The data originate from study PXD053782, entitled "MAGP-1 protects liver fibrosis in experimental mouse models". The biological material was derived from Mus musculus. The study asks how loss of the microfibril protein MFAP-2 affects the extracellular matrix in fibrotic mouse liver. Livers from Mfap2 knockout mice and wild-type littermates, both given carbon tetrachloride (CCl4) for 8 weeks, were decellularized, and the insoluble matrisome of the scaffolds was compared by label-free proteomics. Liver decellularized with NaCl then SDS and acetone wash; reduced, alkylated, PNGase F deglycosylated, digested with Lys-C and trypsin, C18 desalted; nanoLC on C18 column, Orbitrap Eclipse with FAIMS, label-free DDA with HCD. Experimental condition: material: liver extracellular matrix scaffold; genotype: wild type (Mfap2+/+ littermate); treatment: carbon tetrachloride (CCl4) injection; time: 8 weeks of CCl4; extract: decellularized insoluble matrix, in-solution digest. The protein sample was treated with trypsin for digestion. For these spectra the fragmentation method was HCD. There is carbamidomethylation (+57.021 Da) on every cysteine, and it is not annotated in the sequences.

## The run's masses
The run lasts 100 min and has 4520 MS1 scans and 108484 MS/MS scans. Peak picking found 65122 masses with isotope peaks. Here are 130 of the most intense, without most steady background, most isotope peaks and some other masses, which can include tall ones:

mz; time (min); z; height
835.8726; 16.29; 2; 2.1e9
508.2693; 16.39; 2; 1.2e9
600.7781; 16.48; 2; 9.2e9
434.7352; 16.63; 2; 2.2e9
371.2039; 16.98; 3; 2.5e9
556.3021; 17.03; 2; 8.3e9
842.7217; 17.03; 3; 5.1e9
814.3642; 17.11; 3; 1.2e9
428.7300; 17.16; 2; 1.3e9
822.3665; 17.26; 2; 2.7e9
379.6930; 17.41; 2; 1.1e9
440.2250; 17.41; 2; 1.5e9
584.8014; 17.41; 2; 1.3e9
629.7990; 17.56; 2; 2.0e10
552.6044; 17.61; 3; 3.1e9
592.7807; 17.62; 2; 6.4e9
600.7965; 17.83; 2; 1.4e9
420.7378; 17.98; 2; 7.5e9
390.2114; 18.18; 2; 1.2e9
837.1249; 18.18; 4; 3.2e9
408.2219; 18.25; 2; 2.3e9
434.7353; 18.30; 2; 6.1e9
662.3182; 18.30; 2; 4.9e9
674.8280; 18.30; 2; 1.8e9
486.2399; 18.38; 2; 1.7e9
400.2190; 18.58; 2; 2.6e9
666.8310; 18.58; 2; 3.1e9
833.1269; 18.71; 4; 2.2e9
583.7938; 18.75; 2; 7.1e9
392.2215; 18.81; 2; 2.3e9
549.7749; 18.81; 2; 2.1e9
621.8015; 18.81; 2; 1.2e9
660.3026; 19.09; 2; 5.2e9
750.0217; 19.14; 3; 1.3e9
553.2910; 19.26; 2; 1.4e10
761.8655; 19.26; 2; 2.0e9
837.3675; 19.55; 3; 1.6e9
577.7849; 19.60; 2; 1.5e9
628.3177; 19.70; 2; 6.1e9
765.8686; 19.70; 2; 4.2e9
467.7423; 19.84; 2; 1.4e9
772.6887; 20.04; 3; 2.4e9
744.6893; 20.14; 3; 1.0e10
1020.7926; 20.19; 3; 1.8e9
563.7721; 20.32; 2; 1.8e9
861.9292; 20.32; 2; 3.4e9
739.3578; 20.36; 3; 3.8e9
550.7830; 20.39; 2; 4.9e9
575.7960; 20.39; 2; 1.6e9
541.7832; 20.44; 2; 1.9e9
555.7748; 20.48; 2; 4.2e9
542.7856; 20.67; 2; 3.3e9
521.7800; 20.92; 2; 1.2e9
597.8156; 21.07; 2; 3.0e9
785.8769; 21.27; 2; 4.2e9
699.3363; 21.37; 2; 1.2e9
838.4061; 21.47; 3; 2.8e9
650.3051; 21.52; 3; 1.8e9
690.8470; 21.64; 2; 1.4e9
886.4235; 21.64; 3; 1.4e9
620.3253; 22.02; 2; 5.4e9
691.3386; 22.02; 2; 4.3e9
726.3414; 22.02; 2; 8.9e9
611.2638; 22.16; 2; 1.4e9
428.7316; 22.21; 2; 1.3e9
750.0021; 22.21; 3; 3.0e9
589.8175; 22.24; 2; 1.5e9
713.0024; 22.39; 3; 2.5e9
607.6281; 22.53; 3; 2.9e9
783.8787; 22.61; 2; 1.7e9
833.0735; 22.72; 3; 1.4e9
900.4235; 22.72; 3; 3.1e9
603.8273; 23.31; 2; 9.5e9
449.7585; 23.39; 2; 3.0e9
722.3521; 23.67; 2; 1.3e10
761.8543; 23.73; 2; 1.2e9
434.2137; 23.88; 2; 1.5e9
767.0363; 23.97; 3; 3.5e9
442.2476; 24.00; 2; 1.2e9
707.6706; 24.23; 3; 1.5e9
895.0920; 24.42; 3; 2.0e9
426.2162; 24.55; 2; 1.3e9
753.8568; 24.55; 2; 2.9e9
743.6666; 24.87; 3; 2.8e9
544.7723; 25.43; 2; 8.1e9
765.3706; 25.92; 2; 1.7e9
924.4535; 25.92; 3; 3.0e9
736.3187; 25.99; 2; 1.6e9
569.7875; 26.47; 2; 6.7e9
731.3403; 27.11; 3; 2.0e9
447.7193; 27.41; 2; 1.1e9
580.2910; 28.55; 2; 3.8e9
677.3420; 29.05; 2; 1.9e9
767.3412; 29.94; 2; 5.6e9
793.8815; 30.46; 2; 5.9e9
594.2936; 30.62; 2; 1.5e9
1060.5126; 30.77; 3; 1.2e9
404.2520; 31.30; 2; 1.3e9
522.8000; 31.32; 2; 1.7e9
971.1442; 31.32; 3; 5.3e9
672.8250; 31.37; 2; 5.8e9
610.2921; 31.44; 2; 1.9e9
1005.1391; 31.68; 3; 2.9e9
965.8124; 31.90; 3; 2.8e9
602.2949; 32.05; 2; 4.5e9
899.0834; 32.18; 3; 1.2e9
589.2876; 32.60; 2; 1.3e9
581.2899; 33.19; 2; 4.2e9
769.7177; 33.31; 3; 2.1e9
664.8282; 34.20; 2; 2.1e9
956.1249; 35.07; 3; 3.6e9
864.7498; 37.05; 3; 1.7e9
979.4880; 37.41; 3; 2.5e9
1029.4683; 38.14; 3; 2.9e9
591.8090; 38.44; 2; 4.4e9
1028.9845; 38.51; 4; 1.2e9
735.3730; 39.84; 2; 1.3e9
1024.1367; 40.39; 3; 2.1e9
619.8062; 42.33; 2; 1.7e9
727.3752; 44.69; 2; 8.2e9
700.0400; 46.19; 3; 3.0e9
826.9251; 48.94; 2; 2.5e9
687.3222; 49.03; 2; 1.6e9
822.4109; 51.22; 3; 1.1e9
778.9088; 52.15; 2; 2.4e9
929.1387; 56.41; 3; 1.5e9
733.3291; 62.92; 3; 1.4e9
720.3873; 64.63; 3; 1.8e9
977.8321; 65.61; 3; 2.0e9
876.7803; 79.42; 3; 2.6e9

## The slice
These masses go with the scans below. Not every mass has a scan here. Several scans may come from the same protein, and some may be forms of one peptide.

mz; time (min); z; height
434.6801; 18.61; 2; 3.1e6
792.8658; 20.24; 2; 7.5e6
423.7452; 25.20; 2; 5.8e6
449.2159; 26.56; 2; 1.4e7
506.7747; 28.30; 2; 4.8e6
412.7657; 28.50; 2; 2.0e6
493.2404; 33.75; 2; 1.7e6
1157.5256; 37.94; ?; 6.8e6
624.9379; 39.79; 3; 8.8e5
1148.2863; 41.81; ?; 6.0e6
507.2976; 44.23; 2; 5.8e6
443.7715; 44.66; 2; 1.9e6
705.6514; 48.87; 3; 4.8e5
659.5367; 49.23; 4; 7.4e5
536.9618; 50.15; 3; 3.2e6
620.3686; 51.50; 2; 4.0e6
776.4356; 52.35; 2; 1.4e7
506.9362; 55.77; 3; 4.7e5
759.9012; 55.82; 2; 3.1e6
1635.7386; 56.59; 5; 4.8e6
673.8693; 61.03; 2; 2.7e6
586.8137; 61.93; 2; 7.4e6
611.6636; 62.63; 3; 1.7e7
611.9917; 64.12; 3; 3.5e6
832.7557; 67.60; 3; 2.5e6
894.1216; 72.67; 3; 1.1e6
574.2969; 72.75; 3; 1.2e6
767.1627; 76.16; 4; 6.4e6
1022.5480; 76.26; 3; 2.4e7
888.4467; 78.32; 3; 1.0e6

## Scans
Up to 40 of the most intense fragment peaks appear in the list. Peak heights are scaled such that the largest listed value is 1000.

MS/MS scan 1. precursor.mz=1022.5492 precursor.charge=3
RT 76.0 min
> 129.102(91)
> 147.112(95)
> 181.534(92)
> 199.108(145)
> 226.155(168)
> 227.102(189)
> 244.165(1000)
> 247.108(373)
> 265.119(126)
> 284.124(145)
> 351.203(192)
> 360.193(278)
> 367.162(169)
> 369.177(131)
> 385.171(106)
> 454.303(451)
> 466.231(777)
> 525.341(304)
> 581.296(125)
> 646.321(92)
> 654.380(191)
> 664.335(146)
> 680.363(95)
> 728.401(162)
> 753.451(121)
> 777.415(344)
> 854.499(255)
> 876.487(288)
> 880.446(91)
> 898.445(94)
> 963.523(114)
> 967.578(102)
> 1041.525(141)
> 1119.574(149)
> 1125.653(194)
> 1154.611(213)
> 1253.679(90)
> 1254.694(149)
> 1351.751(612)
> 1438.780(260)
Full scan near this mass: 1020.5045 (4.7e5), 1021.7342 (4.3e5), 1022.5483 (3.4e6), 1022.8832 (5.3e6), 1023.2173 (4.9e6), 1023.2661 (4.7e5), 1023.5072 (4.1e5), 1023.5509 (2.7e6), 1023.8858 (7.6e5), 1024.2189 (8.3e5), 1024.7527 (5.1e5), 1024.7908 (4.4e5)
Peak assignments: y1 +K = 147.112, y2 +P = 244.165, y4 +PL = 454.303, y5 +A = 525.341, y6 +E = 654.380, y7 +V = 753.451, y8 +T = 854.499, y9 +L = 967.578, y11 +GT = 1125.653, y12 +E = 1254.694, y13 +P = 1351.751, y14 +S = 1438.780, b2 +YT = 265.119, b7 = 728.401, b10 +DPT = 1041.525, b11 +L = 1154.611, b12 +V = 1253.679, y1-H2O = 129.102, y2-H2O = 226.155, b2-H2O = 247.108, b3-H2O = 360.193, internal PT = 199.108, internal PE = 227.102, internal PEG = 284.124, internal PPGV = 351.203, internal PGVD = 369.177, internal PEGT = 385.171, internal PPGVD = 466.231
Best match: YTLPPGVDPTLVSSSLSPEGTLTVEAPLPK (almost certain, 99%)
Protein: Heat shock protein beta-1 (Hspb1, P14602)

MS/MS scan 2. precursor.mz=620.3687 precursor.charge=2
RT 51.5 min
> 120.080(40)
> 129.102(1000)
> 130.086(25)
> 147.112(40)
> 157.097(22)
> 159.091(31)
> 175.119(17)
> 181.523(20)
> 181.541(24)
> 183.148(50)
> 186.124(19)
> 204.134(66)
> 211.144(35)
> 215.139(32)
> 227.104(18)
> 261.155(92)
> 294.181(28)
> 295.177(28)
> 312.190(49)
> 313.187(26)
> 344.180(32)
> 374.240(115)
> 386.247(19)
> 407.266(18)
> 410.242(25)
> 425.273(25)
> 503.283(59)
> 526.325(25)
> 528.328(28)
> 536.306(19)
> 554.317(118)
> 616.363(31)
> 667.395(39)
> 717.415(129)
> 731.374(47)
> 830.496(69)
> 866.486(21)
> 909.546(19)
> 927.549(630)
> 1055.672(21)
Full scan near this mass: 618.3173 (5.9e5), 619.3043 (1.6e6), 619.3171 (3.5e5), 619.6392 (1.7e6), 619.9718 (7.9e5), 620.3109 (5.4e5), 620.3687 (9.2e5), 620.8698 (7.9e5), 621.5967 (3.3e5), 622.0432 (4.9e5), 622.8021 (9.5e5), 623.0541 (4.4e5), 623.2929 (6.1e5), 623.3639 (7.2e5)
Peak assignments: y1 +K = 147.112, y2 +G = 204.134, y3 +G = 261.155, y4 +L = 374.240, y5 +E = 503.283, y6 +L = 616.363, y7 +T = 717.415, y8 +I = 830.496, y9 +P = 927.549, y10++ +K = 528.328, b3 +[+27.9949]-GVK = 313.187, b4 +P = 410.242, b8 = 866.486, y1-H2O = 129.102, y1-NH3 = 130.086, y2-H2O = 186.124, y9-H2O = 909.546, b3-H2O = 295.177, a2 = 157.097, internal PI-CO = 183.148, internal PI = 211.144, internal IT = 215.139, internal PIT-H2O = 294.181, internal PIT = 312.190, internal TLE = 344.180, internal PITL = 425.273, internal PITLE = 554.317
Best match: [+27.9949]-GVKPITLELGGK (highly likely, 90%)
Protein: 4-trimethylaminobutyraldehyde dehydrogenase (Aldh9a1, Q9JLJ2)

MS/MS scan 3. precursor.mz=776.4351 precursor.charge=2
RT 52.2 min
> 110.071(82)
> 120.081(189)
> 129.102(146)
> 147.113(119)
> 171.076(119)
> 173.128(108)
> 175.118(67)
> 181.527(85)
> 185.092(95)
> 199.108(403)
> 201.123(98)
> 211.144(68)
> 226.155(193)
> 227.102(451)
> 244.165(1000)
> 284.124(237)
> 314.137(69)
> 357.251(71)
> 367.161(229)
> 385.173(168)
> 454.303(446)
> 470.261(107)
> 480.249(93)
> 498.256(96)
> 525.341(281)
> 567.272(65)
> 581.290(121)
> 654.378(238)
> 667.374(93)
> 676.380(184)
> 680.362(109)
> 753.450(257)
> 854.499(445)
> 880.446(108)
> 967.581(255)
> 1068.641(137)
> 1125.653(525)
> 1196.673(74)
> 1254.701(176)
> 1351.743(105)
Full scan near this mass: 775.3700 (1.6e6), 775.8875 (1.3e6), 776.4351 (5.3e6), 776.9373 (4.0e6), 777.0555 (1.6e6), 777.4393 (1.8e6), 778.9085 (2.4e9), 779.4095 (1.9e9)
Relative to scan 1, the neutral mass is about 1513.77 Da lighter. Recurring here: that scan's y5, y6, y7, y8, y9, y11, y12 and y13.
Peak assignments: y1 +K = 147.113, y2 +P = 244.165, y3 +L = 357.251, y4 +P = 454.303, y5 +A = 525.341, y6 +E = 654.378, y7 +V = 753.450, y8 +T = 854.499, y9 +L = 967.581, y10 +T = 1068.641, y11 +G = 1125.653, y12 +E = 1254.701, y13 +P = 1351.743, y13++ = 676.380, b2 +LS = 201.123, y1-H2O = 129.102, y2-H2O = 226.155, y13-H2O++ = 667.374, b6-H2O = 567.272, b7-H2O = 680.362, a2 = 173.128, internal SP = 185.092, internal PE-CO = 199.108, internal PL = 211.144, internal PE = 227.102, internal PEG = 284.124, internal SPE = 314.137, internal PEGT = 385.173, internal PEGTL = 498.256
Best match: LSPEGTLTVEAPLPK (almost certain, 99%)
Protein: Heat shock protein beta-1 (Hspb1, P14602)

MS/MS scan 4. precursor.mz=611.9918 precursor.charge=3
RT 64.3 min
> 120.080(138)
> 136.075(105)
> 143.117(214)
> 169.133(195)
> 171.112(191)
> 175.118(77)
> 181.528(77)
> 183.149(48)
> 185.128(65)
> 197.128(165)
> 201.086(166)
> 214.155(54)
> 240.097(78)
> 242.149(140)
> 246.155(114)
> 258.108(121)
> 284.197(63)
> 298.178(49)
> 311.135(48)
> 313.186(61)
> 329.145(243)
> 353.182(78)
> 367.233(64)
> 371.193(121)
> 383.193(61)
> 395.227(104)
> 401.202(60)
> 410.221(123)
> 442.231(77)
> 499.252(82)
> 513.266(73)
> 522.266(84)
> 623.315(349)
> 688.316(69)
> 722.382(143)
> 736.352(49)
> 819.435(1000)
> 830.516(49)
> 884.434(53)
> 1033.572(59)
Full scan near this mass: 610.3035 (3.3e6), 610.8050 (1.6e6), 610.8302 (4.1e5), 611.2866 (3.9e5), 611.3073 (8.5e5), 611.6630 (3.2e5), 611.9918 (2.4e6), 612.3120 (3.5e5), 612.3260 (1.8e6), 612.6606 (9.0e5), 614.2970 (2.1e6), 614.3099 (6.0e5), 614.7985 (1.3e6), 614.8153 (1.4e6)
Peak assignments: y1 +R = 175.118, y2 +A = 246.155, y4 +FE = 522.266, y5 +T = 623.315, y6 +V = 722.382, y7 +P = 819.435, y7++ = 410.221, y9 +TI = 1033.572, b2 +AV = 171.112, b4 +TQ[+0.9840] = 401.202, b7 +SAE = 688.316, y6-NH3++ = 353.182, b4-H2O = 383.193, b9-H2O = 884.434, a2 = 143.117, internal PV-CO = 169.133, internal PV = 197.128, internal AE = 201.086, internal PVT = 298.178, F immonium = 120.080
Best match: AVTQ[+0.9840]SAEITIPVTFEAR (almost certain, 98%)
Protein: Heat shock protein beta-1 (Hspb1, P14602)

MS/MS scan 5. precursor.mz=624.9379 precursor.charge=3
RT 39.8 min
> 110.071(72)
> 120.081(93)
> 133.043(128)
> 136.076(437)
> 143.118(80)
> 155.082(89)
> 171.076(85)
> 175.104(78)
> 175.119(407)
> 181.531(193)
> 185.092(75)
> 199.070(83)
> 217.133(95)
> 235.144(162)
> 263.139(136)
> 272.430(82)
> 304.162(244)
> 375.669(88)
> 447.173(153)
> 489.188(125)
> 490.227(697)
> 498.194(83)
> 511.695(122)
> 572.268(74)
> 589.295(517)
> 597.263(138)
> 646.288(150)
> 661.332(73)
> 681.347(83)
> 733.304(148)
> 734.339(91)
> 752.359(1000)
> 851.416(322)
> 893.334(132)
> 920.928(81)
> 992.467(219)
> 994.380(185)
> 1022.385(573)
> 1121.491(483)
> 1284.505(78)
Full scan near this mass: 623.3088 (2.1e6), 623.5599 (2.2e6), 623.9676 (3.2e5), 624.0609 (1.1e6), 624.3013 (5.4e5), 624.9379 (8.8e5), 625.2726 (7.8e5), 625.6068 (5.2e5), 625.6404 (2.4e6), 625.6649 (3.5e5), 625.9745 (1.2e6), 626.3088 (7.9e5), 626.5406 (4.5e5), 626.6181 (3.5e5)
Peak assignments: y1 +R = 175.119, y2 +E = 304.162, y4 +GE = 490.227, y5 +V = 589.295, y6 +Y = 752.359, y7 +V = 851.416, b4 = 489.188, b6 +PF = 733.304, b7 +C = 893.334, b7++ = 447.173, b8 +E = 1022.385, b8++ = 511.695, b10 +VY = 1284.505, y5-NH3 = 572.268, y6-H2O = 734.339, internal VY-CO = 235.144, internal VY = 263.139, F immonium = 120.081, C(cam) immonium = 133.043, Y immonium = 136.076
Best match: N[+0.9840]GCRPFCEVYVGEER (almost certain, 98%)
Protein: Cyclin-G-associated kinase (Gak, Q99KY4)

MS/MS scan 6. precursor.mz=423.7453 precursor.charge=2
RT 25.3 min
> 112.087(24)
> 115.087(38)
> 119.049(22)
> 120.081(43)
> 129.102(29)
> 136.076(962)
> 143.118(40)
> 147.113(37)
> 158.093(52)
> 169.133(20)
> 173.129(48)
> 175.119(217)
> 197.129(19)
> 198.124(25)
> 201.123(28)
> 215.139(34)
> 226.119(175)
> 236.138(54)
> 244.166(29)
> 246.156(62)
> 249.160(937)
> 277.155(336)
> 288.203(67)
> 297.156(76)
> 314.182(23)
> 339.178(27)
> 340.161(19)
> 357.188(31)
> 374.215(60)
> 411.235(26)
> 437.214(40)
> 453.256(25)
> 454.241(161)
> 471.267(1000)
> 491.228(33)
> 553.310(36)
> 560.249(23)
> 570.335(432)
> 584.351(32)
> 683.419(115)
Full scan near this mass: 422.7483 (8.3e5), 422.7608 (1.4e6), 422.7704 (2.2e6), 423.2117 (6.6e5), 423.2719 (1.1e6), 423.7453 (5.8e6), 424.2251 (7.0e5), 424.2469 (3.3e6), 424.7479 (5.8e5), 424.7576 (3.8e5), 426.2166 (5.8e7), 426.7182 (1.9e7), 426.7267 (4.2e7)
Peak assignments: y1 +R = 175.119, y2 +A = 246.156, y3 +Q = 374.215, y4 +P = 471.267, y4++ = 236.138, y5 +V = 570.335, y6 +L = 683.419, b2 +YL = 277.155, y1-NH3 = 158.093, y3-NH3 = 357.188, y4-H2O = 453.256, y4-NH3 = 454.241, y5-NH3 = 553.310, a2 = 249.160, internal VP-CO = 169.133, internal VP = 197.129, internal PQ-CO = 198.124, internal PQ = 226.119, internal PQA = 297.156, R-NH3 immonium = 112.087, Y immonium = 136.076
Best match: YLVPQAR (almost certain, 99%)
Protein: Lon protease homolog, mitochondrial (Lonp1, Q8CGK3)

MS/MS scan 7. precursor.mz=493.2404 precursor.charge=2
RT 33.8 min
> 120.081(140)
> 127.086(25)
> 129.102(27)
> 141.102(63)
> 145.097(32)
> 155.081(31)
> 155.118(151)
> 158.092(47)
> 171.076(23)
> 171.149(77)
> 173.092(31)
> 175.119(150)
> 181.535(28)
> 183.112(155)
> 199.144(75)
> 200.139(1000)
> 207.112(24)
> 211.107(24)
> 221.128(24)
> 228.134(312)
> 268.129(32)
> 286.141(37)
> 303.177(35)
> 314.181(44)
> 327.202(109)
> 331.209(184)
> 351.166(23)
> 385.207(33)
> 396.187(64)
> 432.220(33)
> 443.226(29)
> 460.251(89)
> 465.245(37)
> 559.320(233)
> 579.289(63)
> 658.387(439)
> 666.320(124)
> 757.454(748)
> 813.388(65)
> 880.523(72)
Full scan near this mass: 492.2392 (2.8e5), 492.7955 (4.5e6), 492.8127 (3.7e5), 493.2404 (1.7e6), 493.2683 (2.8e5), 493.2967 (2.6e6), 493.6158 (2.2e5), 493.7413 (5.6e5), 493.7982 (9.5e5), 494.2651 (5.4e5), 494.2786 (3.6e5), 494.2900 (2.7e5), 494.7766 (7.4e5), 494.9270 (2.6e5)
Peak assignments: y1 +R = 175.119, y3 +AG = 303.177, y4 +E = 432.220, y5 +F = 579.289, y6 +S = 666.320, y7 +F = 813.388, b2 +AT = 173.092, y1-NH3 = 158.092, b2-H2O = 155.081, a2 = 145.097, F immonium = 120.081
Best match: ATFSFEAGR (almost certain, 99%)
Protein: Docking protein 2 (Dok2, O70469)
Probable second peptide in the scan: NIVVVEGVR, charge 2, m/z 492.80; its peaks: b2 = 228.134, b3 = 327.202, y3 = 331.209, y4 = 460.251, y5 = 559.320, y6 = 658.387, y7 = 757.454

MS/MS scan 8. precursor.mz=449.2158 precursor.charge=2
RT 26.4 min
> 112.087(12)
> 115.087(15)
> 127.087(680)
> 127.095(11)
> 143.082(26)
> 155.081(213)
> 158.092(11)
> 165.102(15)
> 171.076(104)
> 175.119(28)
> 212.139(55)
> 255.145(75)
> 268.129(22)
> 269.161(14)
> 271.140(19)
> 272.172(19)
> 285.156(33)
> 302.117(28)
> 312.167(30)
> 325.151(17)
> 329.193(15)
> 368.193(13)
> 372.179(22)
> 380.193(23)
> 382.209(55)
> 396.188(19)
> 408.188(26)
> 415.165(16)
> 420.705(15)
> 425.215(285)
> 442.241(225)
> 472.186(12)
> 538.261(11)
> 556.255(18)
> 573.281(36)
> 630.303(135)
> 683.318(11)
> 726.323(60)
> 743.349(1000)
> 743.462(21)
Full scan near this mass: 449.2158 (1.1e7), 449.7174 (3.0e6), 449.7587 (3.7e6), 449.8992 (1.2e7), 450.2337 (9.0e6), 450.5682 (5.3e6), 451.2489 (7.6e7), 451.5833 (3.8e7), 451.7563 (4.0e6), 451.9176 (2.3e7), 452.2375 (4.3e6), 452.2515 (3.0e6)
Peak assignments: y1 +R = 175.119, y2 +P = 272.172, y3 +G = 329.193, b4 = 472.186, y1-NH3 = 158.092, y2-NH3 = 255.145, y3-NH3 = 312.167, a2 = 171.076, R-NH3 immonium = 112.087
Best match: [-17.0265]-QSLCPGPR (highly likely, 90%)
Protein: Small ribosomal subunit protein mS35 (Mrps35, Q8BJZ4)

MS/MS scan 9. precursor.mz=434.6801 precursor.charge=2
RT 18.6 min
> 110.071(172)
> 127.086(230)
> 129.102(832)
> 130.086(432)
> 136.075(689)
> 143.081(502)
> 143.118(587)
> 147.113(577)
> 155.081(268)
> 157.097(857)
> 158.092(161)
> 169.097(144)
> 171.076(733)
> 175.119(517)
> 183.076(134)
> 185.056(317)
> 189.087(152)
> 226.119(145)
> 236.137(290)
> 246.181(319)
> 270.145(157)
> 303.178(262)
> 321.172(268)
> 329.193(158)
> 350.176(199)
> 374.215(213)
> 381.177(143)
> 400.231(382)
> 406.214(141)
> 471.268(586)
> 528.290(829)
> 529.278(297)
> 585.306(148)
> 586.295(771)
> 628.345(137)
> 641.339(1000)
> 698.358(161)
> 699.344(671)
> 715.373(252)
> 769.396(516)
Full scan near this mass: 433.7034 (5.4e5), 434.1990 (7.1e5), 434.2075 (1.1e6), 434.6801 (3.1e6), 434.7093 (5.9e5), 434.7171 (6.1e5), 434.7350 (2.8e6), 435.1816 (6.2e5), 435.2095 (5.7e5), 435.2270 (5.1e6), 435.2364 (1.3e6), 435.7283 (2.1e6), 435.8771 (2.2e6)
Peak assignments: y1 +K = 147.113, y2 +V = 246.181, y3 +C = 406.214, y1-H2O = 129.102, y1-NH3 = 130.086
Best match: DDMTCVK (highly likely, 90%)
Protein: 4-trimethylaminobutyraldehyde dehydrogenase (Aldh9a1, Q9JLJ2)

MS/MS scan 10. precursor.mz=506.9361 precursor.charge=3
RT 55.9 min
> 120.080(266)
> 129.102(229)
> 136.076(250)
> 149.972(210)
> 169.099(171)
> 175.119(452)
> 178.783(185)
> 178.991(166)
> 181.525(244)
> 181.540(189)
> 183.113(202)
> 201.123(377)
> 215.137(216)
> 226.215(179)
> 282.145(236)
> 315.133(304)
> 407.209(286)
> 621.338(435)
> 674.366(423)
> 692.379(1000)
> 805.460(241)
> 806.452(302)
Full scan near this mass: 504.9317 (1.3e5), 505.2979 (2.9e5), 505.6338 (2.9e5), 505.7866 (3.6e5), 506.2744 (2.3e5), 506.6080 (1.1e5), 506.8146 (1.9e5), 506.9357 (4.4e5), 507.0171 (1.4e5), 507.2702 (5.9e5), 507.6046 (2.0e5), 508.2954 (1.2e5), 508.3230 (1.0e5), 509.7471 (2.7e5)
Peak assignments: y1 +R = 175.119, y3 +TM = 407.209, y5 +TL = 621.338, y6 +A = 692.379, y7 +L = 805.460, b2 +IS = 201.123, y6-H2O = 674.366, b2-H2O = 183.113, internal TL = 215.137
Best match: ISAGADQALATLTMR (highly likely, 90%)
Protein: Tensin-2 (Tns2, Q8CGB6)

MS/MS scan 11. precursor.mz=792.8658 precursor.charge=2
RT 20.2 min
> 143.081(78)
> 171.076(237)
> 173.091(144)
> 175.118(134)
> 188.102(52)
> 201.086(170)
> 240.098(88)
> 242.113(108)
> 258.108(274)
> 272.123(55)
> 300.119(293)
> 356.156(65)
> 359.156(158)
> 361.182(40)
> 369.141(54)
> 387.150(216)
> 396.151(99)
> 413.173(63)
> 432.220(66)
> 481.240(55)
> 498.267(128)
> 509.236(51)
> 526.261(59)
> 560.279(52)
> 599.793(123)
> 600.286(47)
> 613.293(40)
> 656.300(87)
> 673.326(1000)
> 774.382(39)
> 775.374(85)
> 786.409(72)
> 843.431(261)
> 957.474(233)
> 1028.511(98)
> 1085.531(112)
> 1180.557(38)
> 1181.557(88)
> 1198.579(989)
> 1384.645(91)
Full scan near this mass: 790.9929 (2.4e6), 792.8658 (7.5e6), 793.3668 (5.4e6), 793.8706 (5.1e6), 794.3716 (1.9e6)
Peak assignments: y12 = 1198.579, y12++ = 599.793, y14 +GE = 1384.645, b2 +AE = 201.086, b3 +G = 258.108, b4 +E = 387.150, y12-NH3 = 1181.557, b3-H2O = 240.098, b4-H2O = 369.141, a2 = 173.091, a4 = 359.156
Best match: AEGEPGASHSGSKQDK (about even, 60%)
Protein: Zinc finger protein 280D (Znf280d, Q68FE8), if the peptide is right

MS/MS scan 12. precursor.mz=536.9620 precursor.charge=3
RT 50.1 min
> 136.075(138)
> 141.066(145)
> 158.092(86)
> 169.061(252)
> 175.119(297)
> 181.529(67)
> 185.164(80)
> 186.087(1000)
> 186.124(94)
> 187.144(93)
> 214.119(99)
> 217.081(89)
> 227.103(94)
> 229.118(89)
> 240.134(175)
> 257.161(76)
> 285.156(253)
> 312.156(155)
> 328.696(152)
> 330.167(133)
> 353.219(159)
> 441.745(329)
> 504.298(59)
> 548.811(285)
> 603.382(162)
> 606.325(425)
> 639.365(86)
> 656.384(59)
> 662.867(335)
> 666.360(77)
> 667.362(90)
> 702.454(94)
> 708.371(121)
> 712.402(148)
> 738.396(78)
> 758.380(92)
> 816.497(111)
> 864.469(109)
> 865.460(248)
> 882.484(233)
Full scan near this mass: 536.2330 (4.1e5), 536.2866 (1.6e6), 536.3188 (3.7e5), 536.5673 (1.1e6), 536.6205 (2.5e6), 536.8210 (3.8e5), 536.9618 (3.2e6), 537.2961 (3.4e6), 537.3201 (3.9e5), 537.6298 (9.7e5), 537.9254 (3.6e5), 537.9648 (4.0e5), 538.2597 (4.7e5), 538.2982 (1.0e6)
Peak assignments: y1 +R = 175.119, y5 = 656.384, y5++ = 328.696, y7 +PE = 882.484, y7++ = 441.745, y9++ +TI = 548.811, y10++ +D = 606.325, y11++ +I = 662.867, y12++ +V = 712.402, b2 +AN = 186.087, b3 +V = 285.156, y5-NH3 = 639.365, y7-H2O = 864.469, y7-NH3 = 865.460, b2-NH3 = 169.061, a2 = 158.092, a3 = 257.161, internal NV-CO = 186.124, internal NV = 214.119, internal DT = 217.081, internal PE = 227.103, internal ID = 229.118, internal IDT-H2O = 312.156, internal IDT = 330.167, internal PEPLRD = 708.371
Best match: ANVIDTIPEPLRDR (almost certain, 99%)
Protein: Lon protease homolog, mitochondrial (Lonp1, Q8CGK3)

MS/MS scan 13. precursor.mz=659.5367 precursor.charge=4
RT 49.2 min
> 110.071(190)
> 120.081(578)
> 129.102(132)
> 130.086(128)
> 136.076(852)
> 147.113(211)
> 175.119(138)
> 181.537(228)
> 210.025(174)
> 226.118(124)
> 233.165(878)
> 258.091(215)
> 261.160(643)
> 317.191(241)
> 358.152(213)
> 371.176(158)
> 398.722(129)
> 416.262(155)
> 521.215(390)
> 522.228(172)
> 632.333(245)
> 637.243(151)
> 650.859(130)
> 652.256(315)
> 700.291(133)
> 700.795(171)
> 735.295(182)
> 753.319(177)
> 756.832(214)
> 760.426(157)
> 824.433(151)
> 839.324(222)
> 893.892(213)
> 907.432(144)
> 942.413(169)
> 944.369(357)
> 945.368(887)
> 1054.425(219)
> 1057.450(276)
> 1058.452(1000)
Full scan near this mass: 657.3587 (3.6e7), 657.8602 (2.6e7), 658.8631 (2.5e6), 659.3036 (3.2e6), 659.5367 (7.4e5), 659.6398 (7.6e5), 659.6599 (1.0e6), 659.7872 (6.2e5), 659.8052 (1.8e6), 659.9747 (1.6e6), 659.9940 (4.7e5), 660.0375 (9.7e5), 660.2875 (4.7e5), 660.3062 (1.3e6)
Peak assignments: y1 +K = 147.113, y6 = 753.319, y11++ = 700.291, y12++ +L = 756.832, b3 +HGY = 358.152, b4 +Y = 521.215, b5 +M = 652.256, y1-H2O = 129.102, y1-NH3 = 130.086, b6-H2O = 735.295, internal PCI = 371.176, H immonium = 110.071, Y immonium = 136.076, y11++ M+1 = 700.795
Best match: HGYYMTPCILTNCRDDMTCVK (highly likely, 90%)
Protein: 4-trimethylaminobutyraldehyde dehydrogenase (Aldh9a1, Q9JLJ2)

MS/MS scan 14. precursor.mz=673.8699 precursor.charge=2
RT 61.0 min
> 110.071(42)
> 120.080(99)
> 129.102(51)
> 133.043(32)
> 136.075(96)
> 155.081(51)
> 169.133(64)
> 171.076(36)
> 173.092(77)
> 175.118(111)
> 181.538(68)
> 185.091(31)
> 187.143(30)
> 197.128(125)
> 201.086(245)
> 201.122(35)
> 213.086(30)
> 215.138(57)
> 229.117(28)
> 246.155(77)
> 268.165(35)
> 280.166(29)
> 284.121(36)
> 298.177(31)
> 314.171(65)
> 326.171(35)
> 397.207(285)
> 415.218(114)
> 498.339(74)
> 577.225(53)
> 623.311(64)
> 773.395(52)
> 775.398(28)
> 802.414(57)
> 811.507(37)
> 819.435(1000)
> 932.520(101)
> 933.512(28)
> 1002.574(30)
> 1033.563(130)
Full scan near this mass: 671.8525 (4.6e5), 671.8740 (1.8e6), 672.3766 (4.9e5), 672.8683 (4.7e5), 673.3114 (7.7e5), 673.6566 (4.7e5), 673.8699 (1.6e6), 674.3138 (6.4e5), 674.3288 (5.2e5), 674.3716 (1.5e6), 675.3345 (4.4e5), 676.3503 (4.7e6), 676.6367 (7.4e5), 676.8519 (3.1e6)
Relative to scan 4, the neutral mass is about 487.23 Da lighter. The peaks in common include that scan's y1, y2, y5, y7 and y9. Moved by the same mass: scan 4's b7 to 201.086 (b2 here).
Peak assignments: y1 +R = 175.118, y2 +A = 246.155, y5 +TFE = 623.311, y7 +PV = 819.435, y8 +I = 932.520, y9 +T = 1033.563, b2 +AE = 201.086, b3 +I = 314.171, b4 +T = 415.218, y7-NH3 = 802.414, b4-H2O = 397.207, a2 = 173.092, internal PV-CO = 169.133, internal IT-CO = 187.143, internal PV = 197.128, internal VT = 201.122, internal IT = 215.138, internal PVT-H2O = 280.166, internal PVT = 298.177, F immonium = 120.080
Best match: AEITIPVTFEAR (almost certain, 99%)
Protein: Heat shock protein beta-1 (Hspb1, P14602)

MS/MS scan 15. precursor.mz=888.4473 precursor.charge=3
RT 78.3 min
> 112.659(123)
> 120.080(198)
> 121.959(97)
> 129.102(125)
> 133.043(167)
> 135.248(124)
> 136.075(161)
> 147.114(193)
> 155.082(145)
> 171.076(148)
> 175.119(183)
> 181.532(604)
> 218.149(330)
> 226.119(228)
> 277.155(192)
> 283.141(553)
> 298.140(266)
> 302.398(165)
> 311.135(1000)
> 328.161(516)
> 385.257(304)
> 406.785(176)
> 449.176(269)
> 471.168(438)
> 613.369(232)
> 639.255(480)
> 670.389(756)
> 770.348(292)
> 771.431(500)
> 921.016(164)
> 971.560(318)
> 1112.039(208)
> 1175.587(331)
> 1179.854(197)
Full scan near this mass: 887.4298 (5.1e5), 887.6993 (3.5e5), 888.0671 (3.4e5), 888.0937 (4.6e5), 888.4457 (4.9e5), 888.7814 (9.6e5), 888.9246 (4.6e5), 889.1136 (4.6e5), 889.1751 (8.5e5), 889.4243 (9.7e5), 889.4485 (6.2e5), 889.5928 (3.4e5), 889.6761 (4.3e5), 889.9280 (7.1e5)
Peak assignments: y1 +K = 147.114, y2 +A = 218.149, y6 = 613.369, y7 +G = 670.389, y8 +T = 771.431, y10 +SL = 971.560, b4 = 311.135, b5 +C = 471.168, b8 +SVL = 770.348, y1-H2O = 129.102, b7-H2O = 639.255, a4 = 283.141, internal GP = 155.082, internal PQ = 226.119, internal LY = 277.155, C(cam) immonium = 133.043, Y immonium = 136.075
Best match: [-17.0265]-QGAACSVLYLTSVETESLTGPQAVAK (highly likely, 90%)
Protein: Tensin-2 (Tns2, Q8CGB6)

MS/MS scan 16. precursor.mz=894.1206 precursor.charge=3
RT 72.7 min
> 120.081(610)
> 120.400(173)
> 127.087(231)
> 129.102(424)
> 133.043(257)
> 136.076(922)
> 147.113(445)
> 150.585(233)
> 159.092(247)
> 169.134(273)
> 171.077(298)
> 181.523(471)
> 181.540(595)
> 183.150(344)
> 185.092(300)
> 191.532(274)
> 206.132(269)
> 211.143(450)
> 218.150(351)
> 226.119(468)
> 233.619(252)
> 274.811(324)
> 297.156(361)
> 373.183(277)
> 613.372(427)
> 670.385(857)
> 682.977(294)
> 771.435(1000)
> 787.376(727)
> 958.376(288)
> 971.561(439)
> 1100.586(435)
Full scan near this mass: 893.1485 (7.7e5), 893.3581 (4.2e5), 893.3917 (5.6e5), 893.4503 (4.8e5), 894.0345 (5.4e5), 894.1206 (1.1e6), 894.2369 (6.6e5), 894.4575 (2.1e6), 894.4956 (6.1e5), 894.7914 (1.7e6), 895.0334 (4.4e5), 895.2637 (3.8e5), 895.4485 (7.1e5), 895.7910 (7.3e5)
Against scan 15, this peptide measures about 17.02 Da heavier. The peaks in common include scan 15's y1, y2, y6, y7, y8 and y10. Shifted by that mass: that scan's b8 to 787.376.
Peak assignments: y1 +K = 147.113, y2 +A = 218.150, y6 = 613.372, y7 +G = 670.385, y8 +T = 771.435, y10 +SL = 971.561, y11 +E = 1100.586, b8 = 787.376, y1-H2O = 129.102, internal PQ = 226.119, internal PQA = 297.156, C(cam) immonium = 133.043, Y immonium = 136.076
Best match: QGAACSVLYLTSVETESLTGPQAVAK (highly likely, 90%)
Protein: Tensin-2 (Tns2, Q8CGB6)

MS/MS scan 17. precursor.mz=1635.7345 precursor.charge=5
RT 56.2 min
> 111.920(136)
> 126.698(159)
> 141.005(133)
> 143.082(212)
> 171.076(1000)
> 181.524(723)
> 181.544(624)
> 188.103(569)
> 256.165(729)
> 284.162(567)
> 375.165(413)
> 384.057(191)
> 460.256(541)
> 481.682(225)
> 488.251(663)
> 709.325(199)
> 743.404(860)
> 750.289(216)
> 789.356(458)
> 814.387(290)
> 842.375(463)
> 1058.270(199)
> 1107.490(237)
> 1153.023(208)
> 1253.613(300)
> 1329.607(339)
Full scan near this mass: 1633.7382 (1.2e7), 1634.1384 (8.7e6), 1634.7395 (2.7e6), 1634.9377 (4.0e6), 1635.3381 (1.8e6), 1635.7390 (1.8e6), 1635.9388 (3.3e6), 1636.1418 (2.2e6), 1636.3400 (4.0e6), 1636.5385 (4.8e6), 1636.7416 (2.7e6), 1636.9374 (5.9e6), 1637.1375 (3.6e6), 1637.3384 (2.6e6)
Peak assignments: nothing assigned
Best match: unidentified

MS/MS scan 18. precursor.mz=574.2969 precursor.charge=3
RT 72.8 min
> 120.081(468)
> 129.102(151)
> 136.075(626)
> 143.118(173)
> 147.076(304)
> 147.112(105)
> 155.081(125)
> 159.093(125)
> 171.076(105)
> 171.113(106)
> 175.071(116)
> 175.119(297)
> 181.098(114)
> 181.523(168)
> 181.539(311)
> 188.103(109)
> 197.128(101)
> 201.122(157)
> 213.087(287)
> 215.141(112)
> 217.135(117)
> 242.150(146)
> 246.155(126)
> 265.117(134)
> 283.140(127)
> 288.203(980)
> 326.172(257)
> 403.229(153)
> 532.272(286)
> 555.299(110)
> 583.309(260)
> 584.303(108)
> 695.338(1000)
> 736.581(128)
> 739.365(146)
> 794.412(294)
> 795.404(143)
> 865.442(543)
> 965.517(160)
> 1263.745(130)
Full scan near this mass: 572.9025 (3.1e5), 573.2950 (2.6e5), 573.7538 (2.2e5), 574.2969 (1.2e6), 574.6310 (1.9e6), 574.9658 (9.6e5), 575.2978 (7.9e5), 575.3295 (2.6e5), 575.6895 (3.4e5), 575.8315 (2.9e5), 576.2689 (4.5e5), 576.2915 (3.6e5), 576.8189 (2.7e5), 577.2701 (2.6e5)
Peak assignments: y1 +R = 175.119, y2 +L = 288.203, y3 +D = 403.229, y4 +E = 532.272, y5 +Y = 695.338, y6 +V = 794.412, y7 +A = 865.442, b2 +SS = 175.071, b8-H2O = 739.365, a2 = 147.076, internal VA-CO = 143.118, internal VA = 171.113, internal LT-H2O = 197.128, internal PD = 213.087, internal LT = 215.141, internal PDL = 326.172, internal PDLTGV = 583.309, Y immonium = 136.075
Best match: SSPDLTGVVAVYEDLR (almost certain, 99%)
Protein: Target of Myb1 membrane trafficking protein (Tom1, O88746)

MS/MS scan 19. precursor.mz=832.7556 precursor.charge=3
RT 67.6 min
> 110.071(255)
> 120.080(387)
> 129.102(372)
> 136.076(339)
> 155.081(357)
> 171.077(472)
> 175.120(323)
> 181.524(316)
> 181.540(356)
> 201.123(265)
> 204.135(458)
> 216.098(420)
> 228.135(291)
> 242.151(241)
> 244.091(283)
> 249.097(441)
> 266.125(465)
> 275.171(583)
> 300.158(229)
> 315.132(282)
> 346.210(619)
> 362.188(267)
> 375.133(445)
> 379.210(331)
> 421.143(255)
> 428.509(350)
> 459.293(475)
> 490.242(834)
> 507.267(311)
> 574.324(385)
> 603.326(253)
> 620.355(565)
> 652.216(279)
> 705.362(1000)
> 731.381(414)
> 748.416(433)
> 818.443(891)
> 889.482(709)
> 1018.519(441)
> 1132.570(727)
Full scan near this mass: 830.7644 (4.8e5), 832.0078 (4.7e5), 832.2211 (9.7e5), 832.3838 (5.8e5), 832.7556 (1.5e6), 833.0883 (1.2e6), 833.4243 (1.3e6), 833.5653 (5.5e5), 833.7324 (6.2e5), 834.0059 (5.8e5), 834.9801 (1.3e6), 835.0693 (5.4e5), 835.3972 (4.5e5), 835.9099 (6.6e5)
Peak assignments: y2 +GK = 204.135, y3 +A = 275.171, y4 +A = 346.210, y5 +L = 459.293, y6 +D = 574.324, y7 +M = 705.362, y8 +I = 818.443, y9 +A = 889.482, y10 +E = 1018.519, y11 +N = 1132.570, b2 +QH = 266.125, b3 +L = 379.210, b4 +Q = 507.267, b5 +I = 620.355, b6 +Q = 748.416, y1-H2O = 129.102, b2-NH3 = 249.097, b3-NH3 = 362.188, b4-NH3 = 490.242, b5-NH3 = 603.326, b6-NH3 = 731.381, internal QS = 216.098, internal NL = 228.135, internal LQ = 242.151, internal DLA = 300.158, internal NEA = 315.132, H immonium = 110.071
Best match: QHLQIQSSQSNLNEAIMDLAAGK (almost certain, 99%)
Protein: Glycine N-acyltransferase-like protein (Gm4952, Q5FW57)

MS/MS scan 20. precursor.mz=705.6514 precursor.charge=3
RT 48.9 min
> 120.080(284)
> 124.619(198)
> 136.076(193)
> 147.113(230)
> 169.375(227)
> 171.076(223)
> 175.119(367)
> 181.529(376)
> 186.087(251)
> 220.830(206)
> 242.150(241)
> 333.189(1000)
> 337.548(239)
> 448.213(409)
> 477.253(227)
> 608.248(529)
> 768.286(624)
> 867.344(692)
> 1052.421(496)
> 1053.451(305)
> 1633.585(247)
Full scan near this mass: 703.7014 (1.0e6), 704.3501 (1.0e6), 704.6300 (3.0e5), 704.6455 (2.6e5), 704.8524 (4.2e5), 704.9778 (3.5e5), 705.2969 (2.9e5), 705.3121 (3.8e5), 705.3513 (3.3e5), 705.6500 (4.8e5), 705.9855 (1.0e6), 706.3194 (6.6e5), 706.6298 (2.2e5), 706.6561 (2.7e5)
Peak assignments: y1 +R = 175.119, y3 +GT = 333.189, y4 +N[+0.9840] = 448.213, y5 +C = 608.248, y6 +C = 768.286, y7 +V = 867.344, y9 +GQ = 1052.421, b3 +GAL = 242.150, internal AN = 186.087, F immonium = 120.080
Best match: GALM[+15.9949]ANFLTQGQVCCN[+0.9840]GTR (highly likely, 90%)
Protein: 4-trimethylaminobutyraldehyde dehydrogenase (Aldh9a1, Q9JLJ2)

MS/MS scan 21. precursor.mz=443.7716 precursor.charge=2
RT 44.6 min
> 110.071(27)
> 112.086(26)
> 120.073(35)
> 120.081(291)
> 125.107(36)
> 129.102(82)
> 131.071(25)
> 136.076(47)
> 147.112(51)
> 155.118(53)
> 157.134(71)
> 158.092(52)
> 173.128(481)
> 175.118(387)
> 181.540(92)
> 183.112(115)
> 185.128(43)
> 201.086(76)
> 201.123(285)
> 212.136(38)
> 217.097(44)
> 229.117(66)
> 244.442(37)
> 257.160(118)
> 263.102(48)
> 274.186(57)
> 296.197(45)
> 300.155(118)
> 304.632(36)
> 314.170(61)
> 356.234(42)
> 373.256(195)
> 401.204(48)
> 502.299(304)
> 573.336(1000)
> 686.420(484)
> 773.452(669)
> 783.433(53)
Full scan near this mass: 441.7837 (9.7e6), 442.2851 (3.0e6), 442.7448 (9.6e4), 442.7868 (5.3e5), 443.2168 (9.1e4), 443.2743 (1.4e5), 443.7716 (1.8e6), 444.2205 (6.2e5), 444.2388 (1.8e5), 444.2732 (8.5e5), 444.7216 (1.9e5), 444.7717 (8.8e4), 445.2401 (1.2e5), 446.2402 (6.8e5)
Peak assignments: y1 +R = 175.118, y2 +V = 274.186, y3 +V = 373.256, y4 +E = 502.299, y5 +A = 573.336, y6 +I = 686.420, y7 +S = 773.452, b2 +LS = 201.123, y1-NH3 = 158.092, y2-NH3 = 257.160, y3-NH3 = 356.234, b2-H2O = 183.112, b3-H2O = 296.197, a2 = 173.128, internal IA-CO = 157.134, internal IA = 185.128, internal AE = 201.086, internal EV = 229.117, internal AEV = 300.155, internal IAE = 314.170, internal SIAE = 401.204, R-NH3 immonium = 112.086
Best match: LSIAEVVR (almost certain, 99%)
Protein: Cyclin-G-associated kinase (Gak, Q99KY4)

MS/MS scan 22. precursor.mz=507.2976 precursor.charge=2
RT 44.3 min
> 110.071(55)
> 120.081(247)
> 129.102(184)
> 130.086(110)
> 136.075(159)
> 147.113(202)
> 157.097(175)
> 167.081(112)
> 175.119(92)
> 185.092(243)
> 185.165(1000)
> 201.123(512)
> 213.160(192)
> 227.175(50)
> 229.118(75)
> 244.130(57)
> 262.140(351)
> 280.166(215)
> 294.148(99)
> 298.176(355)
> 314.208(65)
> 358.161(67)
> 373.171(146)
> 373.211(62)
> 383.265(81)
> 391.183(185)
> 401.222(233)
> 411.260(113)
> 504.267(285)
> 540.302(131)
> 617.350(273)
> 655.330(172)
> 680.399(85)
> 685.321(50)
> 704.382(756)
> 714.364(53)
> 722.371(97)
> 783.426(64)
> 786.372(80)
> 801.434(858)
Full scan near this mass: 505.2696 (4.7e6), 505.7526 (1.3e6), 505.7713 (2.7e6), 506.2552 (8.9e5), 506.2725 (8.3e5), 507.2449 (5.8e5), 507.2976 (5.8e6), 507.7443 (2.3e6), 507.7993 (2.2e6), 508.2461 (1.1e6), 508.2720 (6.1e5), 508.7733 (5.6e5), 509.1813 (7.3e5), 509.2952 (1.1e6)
Peak assignments: y1 +K = 147.113, y2 +D = 262.140, y3 +E = 391.183, y4 +L = 504.267, y5 +L = 617.350, y6 +S = 704.382, y7 +P = 801.434, y7++ = 401.222, b2 +LV = 213.160, y1-H2O = 129.102, y1-NH3 = 130.086, y2-H2O = 244.130, y3-H2O = 373.171, y7-H2O = 783.426, a2 = 185.165, internal PS-CO = 157.097, internal PS-H2O = 167.081, internal PS = 185.092, internal SL = 201.123, internal LL = 227.175, internal PSL-H2O = 280.166, internal PSL = 298.176, internal SLL = 314.208, internal LED = 358.161, internal PSLL = 411.260, internal PSLLE = 540.302, internal PSLLED = 655.330
Best match: LVPSLLEDK (almost certain, 99%)
Protein: Glycine N-acyltransferase-like protein (Gm4952, Q5FW57)

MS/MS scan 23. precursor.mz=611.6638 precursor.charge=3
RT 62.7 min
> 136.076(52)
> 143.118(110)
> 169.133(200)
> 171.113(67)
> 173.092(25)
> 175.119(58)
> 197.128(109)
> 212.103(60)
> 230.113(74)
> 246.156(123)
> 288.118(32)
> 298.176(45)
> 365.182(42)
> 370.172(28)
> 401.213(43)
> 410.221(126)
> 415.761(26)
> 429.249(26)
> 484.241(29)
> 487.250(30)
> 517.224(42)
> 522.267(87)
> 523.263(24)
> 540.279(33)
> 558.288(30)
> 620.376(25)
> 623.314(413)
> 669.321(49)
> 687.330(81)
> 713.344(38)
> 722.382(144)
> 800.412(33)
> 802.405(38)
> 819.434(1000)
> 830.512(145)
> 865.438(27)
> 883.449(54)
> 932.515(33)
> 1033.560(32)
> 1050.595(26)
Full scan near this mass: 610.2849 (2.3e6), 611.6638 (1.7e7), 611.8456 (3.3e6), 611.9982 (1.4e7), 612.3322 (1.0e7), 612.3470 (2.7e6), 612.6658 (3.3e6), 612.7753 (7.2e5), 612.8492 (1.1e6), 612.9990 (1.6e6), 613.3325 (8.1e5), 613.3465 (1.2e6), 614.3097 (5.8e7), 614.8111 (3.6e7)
Compared with scan 4, this peptide measures about 0.98 Da lighter. Recurring here: scan 4's y1, y2, y4, y5, y6, y7, y7++ and y9. Moved by the same mass: that scan's b7 to 687.330.
Peak assignments: y1 +R = 175.119, y2 +A = 246.156, y4 +FE = 522.267, y5 +T = 623.314, y6 +V = 722.382, y7 +P = 819.434, y7++ = 410.221, y8 +I = 932.515, y9 +T = 1033.560, b2 +AV = 171.113, b5 +TQS = 487.250, b6 +A = 558.288, b7 +E = 687.330, b8 +I = 800.412, y7-NH3 = 802.405, y7-H2O++ = 401.213, b6-H2O = 540.279, b7-H2O = 669.321, b9-H2O = 883.449, a2 = 143.118, internal PV-CO = 169.133, internal PV = 197.128, internal SAE = 288.118, internal PVT = 298.176
Best match: AVTQSAEITIPVTFEAR (almost certain, 99%)
Protein: Heat shock protein beta-1 (Hspb1, P14602)
Probable second peptide in the scan: ATGYPLAFIAAK, charge 2, m/z 611.85; its peaks: b2 = 173.092, b3 = 230.113, y6 = 620.376, y8 = 830.512, y10 = 1050.595

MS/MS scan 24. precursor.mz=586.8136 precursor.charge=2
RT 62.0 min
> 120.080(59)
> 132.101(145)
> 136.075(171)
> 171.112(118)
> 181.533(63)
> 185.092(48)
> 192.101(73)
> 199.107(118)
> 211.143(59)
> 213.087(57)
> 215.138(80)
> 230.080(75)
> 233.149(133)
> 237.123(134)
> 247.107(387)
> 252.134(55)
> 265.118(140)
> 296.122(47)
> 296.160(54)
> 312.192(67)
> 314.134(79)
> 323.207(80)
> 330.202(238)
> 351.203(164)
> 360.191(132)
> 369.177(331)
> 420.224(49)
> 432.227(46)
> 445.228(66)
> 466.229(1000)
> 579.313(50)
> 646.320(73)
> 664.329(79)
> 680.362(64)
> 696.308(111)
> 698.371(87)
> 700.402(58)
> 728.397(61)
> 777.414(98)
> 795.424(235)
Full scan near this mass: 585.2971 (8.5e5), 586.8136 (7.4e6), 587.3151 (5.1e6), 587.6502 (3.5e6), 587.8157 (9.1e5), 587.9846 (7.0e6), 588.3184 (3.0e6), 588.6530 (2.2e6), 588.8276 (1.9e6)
Peak assignments: y1 +L = 132.101, y2 +T = 233.149, y3 +P = 330.202, y4 +D = 445.228, y7 +PGV = 698.371, y8 +P = 795.424, b2 +YT = 265.118, b7 = 728.397, y2-H2O = 215.138, y3-H2O = 312.192, y7-H2O = 680.362, y8-H2O = 777.414, b2-H2O = 247.107, b3-H2O = 360.191, a2 = 237.123, a7 = 700.402, internal PT-CO = 171.112, internal DP-CO = 185.092, internal PT = 199.107, internal LP = 211.143, internal DP = 213.087, internal PPG = 252.134, internal DPT-H2O = 296.122, internal DPT = 314.134, internal PPGV = 351.203, internal PGVD = 369.177, internal PPGVD = 466.229, Y immonium = 136.075
Best match: YTLPPGVDPTL (almost certain, 99%)
Protein: Heat shock protein beta-1 (Hspb1, P14602)

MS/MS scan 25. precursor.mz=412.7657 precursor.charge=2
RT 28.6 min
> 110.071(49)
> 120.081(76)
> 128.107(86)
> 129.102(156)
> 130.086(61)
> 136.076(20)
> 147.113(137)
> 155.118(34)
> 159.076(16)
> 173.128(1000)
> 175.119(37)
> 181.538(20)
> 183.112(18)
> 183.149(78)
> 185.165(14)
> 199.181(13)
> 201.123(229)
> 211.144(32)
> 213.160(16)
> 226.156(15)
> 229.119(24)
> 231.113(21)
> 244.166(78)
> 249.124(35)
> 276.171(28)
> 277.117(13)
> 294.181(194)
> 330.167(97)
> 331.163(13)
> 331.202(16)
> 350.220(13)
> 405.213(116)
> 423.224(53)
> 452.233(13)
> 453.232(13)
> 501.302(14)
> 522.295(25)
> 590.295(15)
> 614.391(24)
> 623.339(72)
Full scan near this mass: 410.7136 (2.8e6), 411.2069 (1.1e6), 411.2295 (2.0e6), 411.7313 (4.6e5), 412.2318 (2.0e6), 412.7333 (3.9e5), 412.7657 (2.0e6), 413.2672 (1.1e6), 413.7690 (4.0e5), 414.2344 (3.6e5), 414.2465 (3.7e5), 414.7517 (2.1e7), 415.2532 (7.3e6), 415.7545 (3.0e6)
Peak assignments: y1 +K = 147.113, y2 +P = 244.166, y3 +S = 331.202, y5 +VA = 501.302, y6 +I = 614.391, b2 +PL = 211.144, y1-H2O = 129.102, y1-NH3 = 130.086, y2-H2O = 226.156, a2 = 183.149
Best match: PLIVASPK (more likely than not, 80%)
Protein: 2-oxoadipate dehydrogenase complex component E1 (Dhtkd1, A2ATU0), if the peptide is right

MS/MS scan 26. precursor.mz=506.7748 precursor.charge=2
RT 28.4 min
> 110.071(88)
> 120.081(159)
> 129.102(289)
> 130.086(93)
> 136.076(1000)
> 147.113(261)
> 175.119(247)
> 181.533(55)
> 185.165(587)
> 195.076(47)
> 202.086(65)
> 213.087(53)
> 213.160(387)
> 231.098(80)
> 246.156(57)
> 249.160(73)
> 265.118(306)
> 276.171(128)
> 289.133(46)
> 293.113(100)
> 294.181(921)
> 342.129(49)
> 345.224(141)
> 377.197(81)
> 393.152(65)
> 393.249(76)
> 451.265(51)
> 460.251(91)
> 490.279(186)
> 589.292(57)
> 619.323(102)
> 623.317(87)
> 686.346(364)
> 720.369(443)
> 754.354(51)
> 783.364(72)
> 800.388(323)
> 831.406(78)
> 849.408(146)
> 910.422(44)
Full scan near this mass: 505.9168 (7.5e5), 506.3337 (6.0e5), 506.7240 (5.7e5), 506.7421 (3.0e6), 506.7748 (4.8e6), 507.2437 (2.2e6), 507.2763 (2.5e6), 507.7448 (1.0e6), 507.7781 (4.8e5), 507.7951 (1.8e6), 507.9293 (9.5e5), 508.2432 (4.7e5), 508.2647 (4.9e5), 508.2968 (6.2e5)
Peak assignments: y1 +R = 175.119, y2 +A = 246.156, y3 +V = 345.224, y4 +D = 460.251, y5 +E = 589.292, y6 +P = 686.346, y7 +N = 800.388, b2 +LV = 213.160, y7-NH3 = 783.364, a2 = 185.165, internal PED = 342.129
Best match: LVNPEDVAR (almost certain, 99%)
Protein: Heat shock 70 kDa protein 14 (Hspa14, Q99M31)
Probable second peptide in the scan: YETELAMR, charge 2, m/z 506.74; its peaks: b2 = 293.113, y3 = 377.197, y4 = 490.279, y5 = 619.323, y6 = 720.369, y7 = 849.408

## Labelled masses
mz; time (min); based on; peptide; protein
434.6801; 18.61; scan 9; DDMTCVK; Aldh9a1
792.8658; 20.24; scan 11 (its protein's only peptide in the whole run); AEGEPGASHSGSKQDK (uncertain); Znf280d, if the peptide is right (rests on one peptide)
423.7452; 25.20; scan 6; YLVPQAR; Lonp1
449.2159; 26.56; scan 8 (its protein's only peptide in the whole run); [-17.0265]-QSLCPGPR; Mrps35 (rests on one peptide)
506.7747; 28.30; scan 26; LVNPEDVAR; Hspa14
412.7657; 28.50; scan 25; PLIVASPK (uncertain); Dhtkd1, if the peptide is right
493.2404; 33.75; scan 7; ATFSFEAGR; Dok2
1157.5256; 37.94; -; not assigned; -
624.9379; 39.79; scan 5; N[+0.9840]GCRPFCEVYVGEER; Gak
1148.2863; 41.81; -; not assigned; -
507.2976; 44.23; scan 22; LVPSLLEDK; Gm4952
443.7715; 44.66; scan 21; LSIAEVVR; Gak
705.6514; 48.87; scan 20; GALM[+15.9949]ANFLTQGQVCCN[+0.9840]GTR; Aldh9a1
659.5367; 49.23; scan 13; HGYYMTPCILTNCRDDMTCVK; Aldh9a1
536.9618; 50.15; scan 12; ANVIDTIPEPLRDR; Lonp1
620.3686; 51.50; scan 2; [+27.9949]-GVKPITLELGGK; Aldh9a1
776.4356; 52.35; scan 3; LSPEGTLTVEAPLPK; Hspb1
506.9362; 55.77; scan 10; ISAGADQALATLTMR; Tns2
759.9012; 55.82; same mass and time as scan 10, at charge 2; ISAGADQALATLTMR; Tns2
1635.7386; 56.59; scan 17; not assigned; -
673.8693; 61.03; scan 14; AEITIPVTFEAR; Hspb1
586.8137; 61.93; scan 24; YTLPPGVDPTL; Hspb1
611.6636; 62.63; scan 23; AVTQSAEITIPVTFEAR; Hspb1
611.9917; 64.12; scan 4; AVTQ[+0.9840]SAEITIPVTFEAR; Hspb1
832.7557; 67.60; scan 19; QHLQIQSSQSNLNEAIMDLAAGK; Gm4952
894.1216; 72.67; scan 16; QGAACSVLYLTSVETESLTGPQAVAK; Tns2
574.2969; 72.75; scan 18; SSPDLTGVVAVYEDLR; Tom1
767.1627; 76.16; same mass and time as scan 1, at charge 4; YTLPPGVDPTLVSSSLSPEGTLTVEAPLPK; Hspb1
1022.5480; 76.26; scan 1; YTLPPGVDPTLVSSSLSPEGTLTVEAPLPK; Hspb1
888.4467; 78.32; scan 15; [-17.0265]-QGAACSVLYLTSVETESLTGPQAVAK; Tns2

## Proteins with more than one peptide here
- Scans 1, 3, 4, 14, 23 and 24: 5 peptides of Heat shock protein beta-1 (Hspb1, P14602). These scans cover residues 146-192 of its 209 residues.
- Scans 2, 9, 13 and 20: 4 peptides of 4-trimethylaminobutyraldehyde dehydrogenase (Aldh9a1, Q9JLJ2). These scans cover residues 247-258, 275-293 and 369-389 of its 494 residues.
- Scans 5 and 21: 2 peptides of Cyclin-G-associated kinase (Gak, Q99KY4). These scans cover residues 304-311 and 591-605 of its 1305 residues.
- Scans 6 and 12: 2 peptides of Lon protease homolog, mitochondrial (Lonp1, Q8CGK3). These scans cover residues 628-641 and 662-668 of its 949 residues.
- Scans 10, 15 and 16: 2 peptides of Tensin-2 (Tns2, Q8CGB6). These scans cover residues 251-265 and 1263-1288 of its 1400 residues.
- Scans 19 and 22: 2 peptides of Glycine N-acyltransferase-like protein (Gm4952, Q5FW57). These scans cover residues 99-121 and 142-150 of its 296 residues.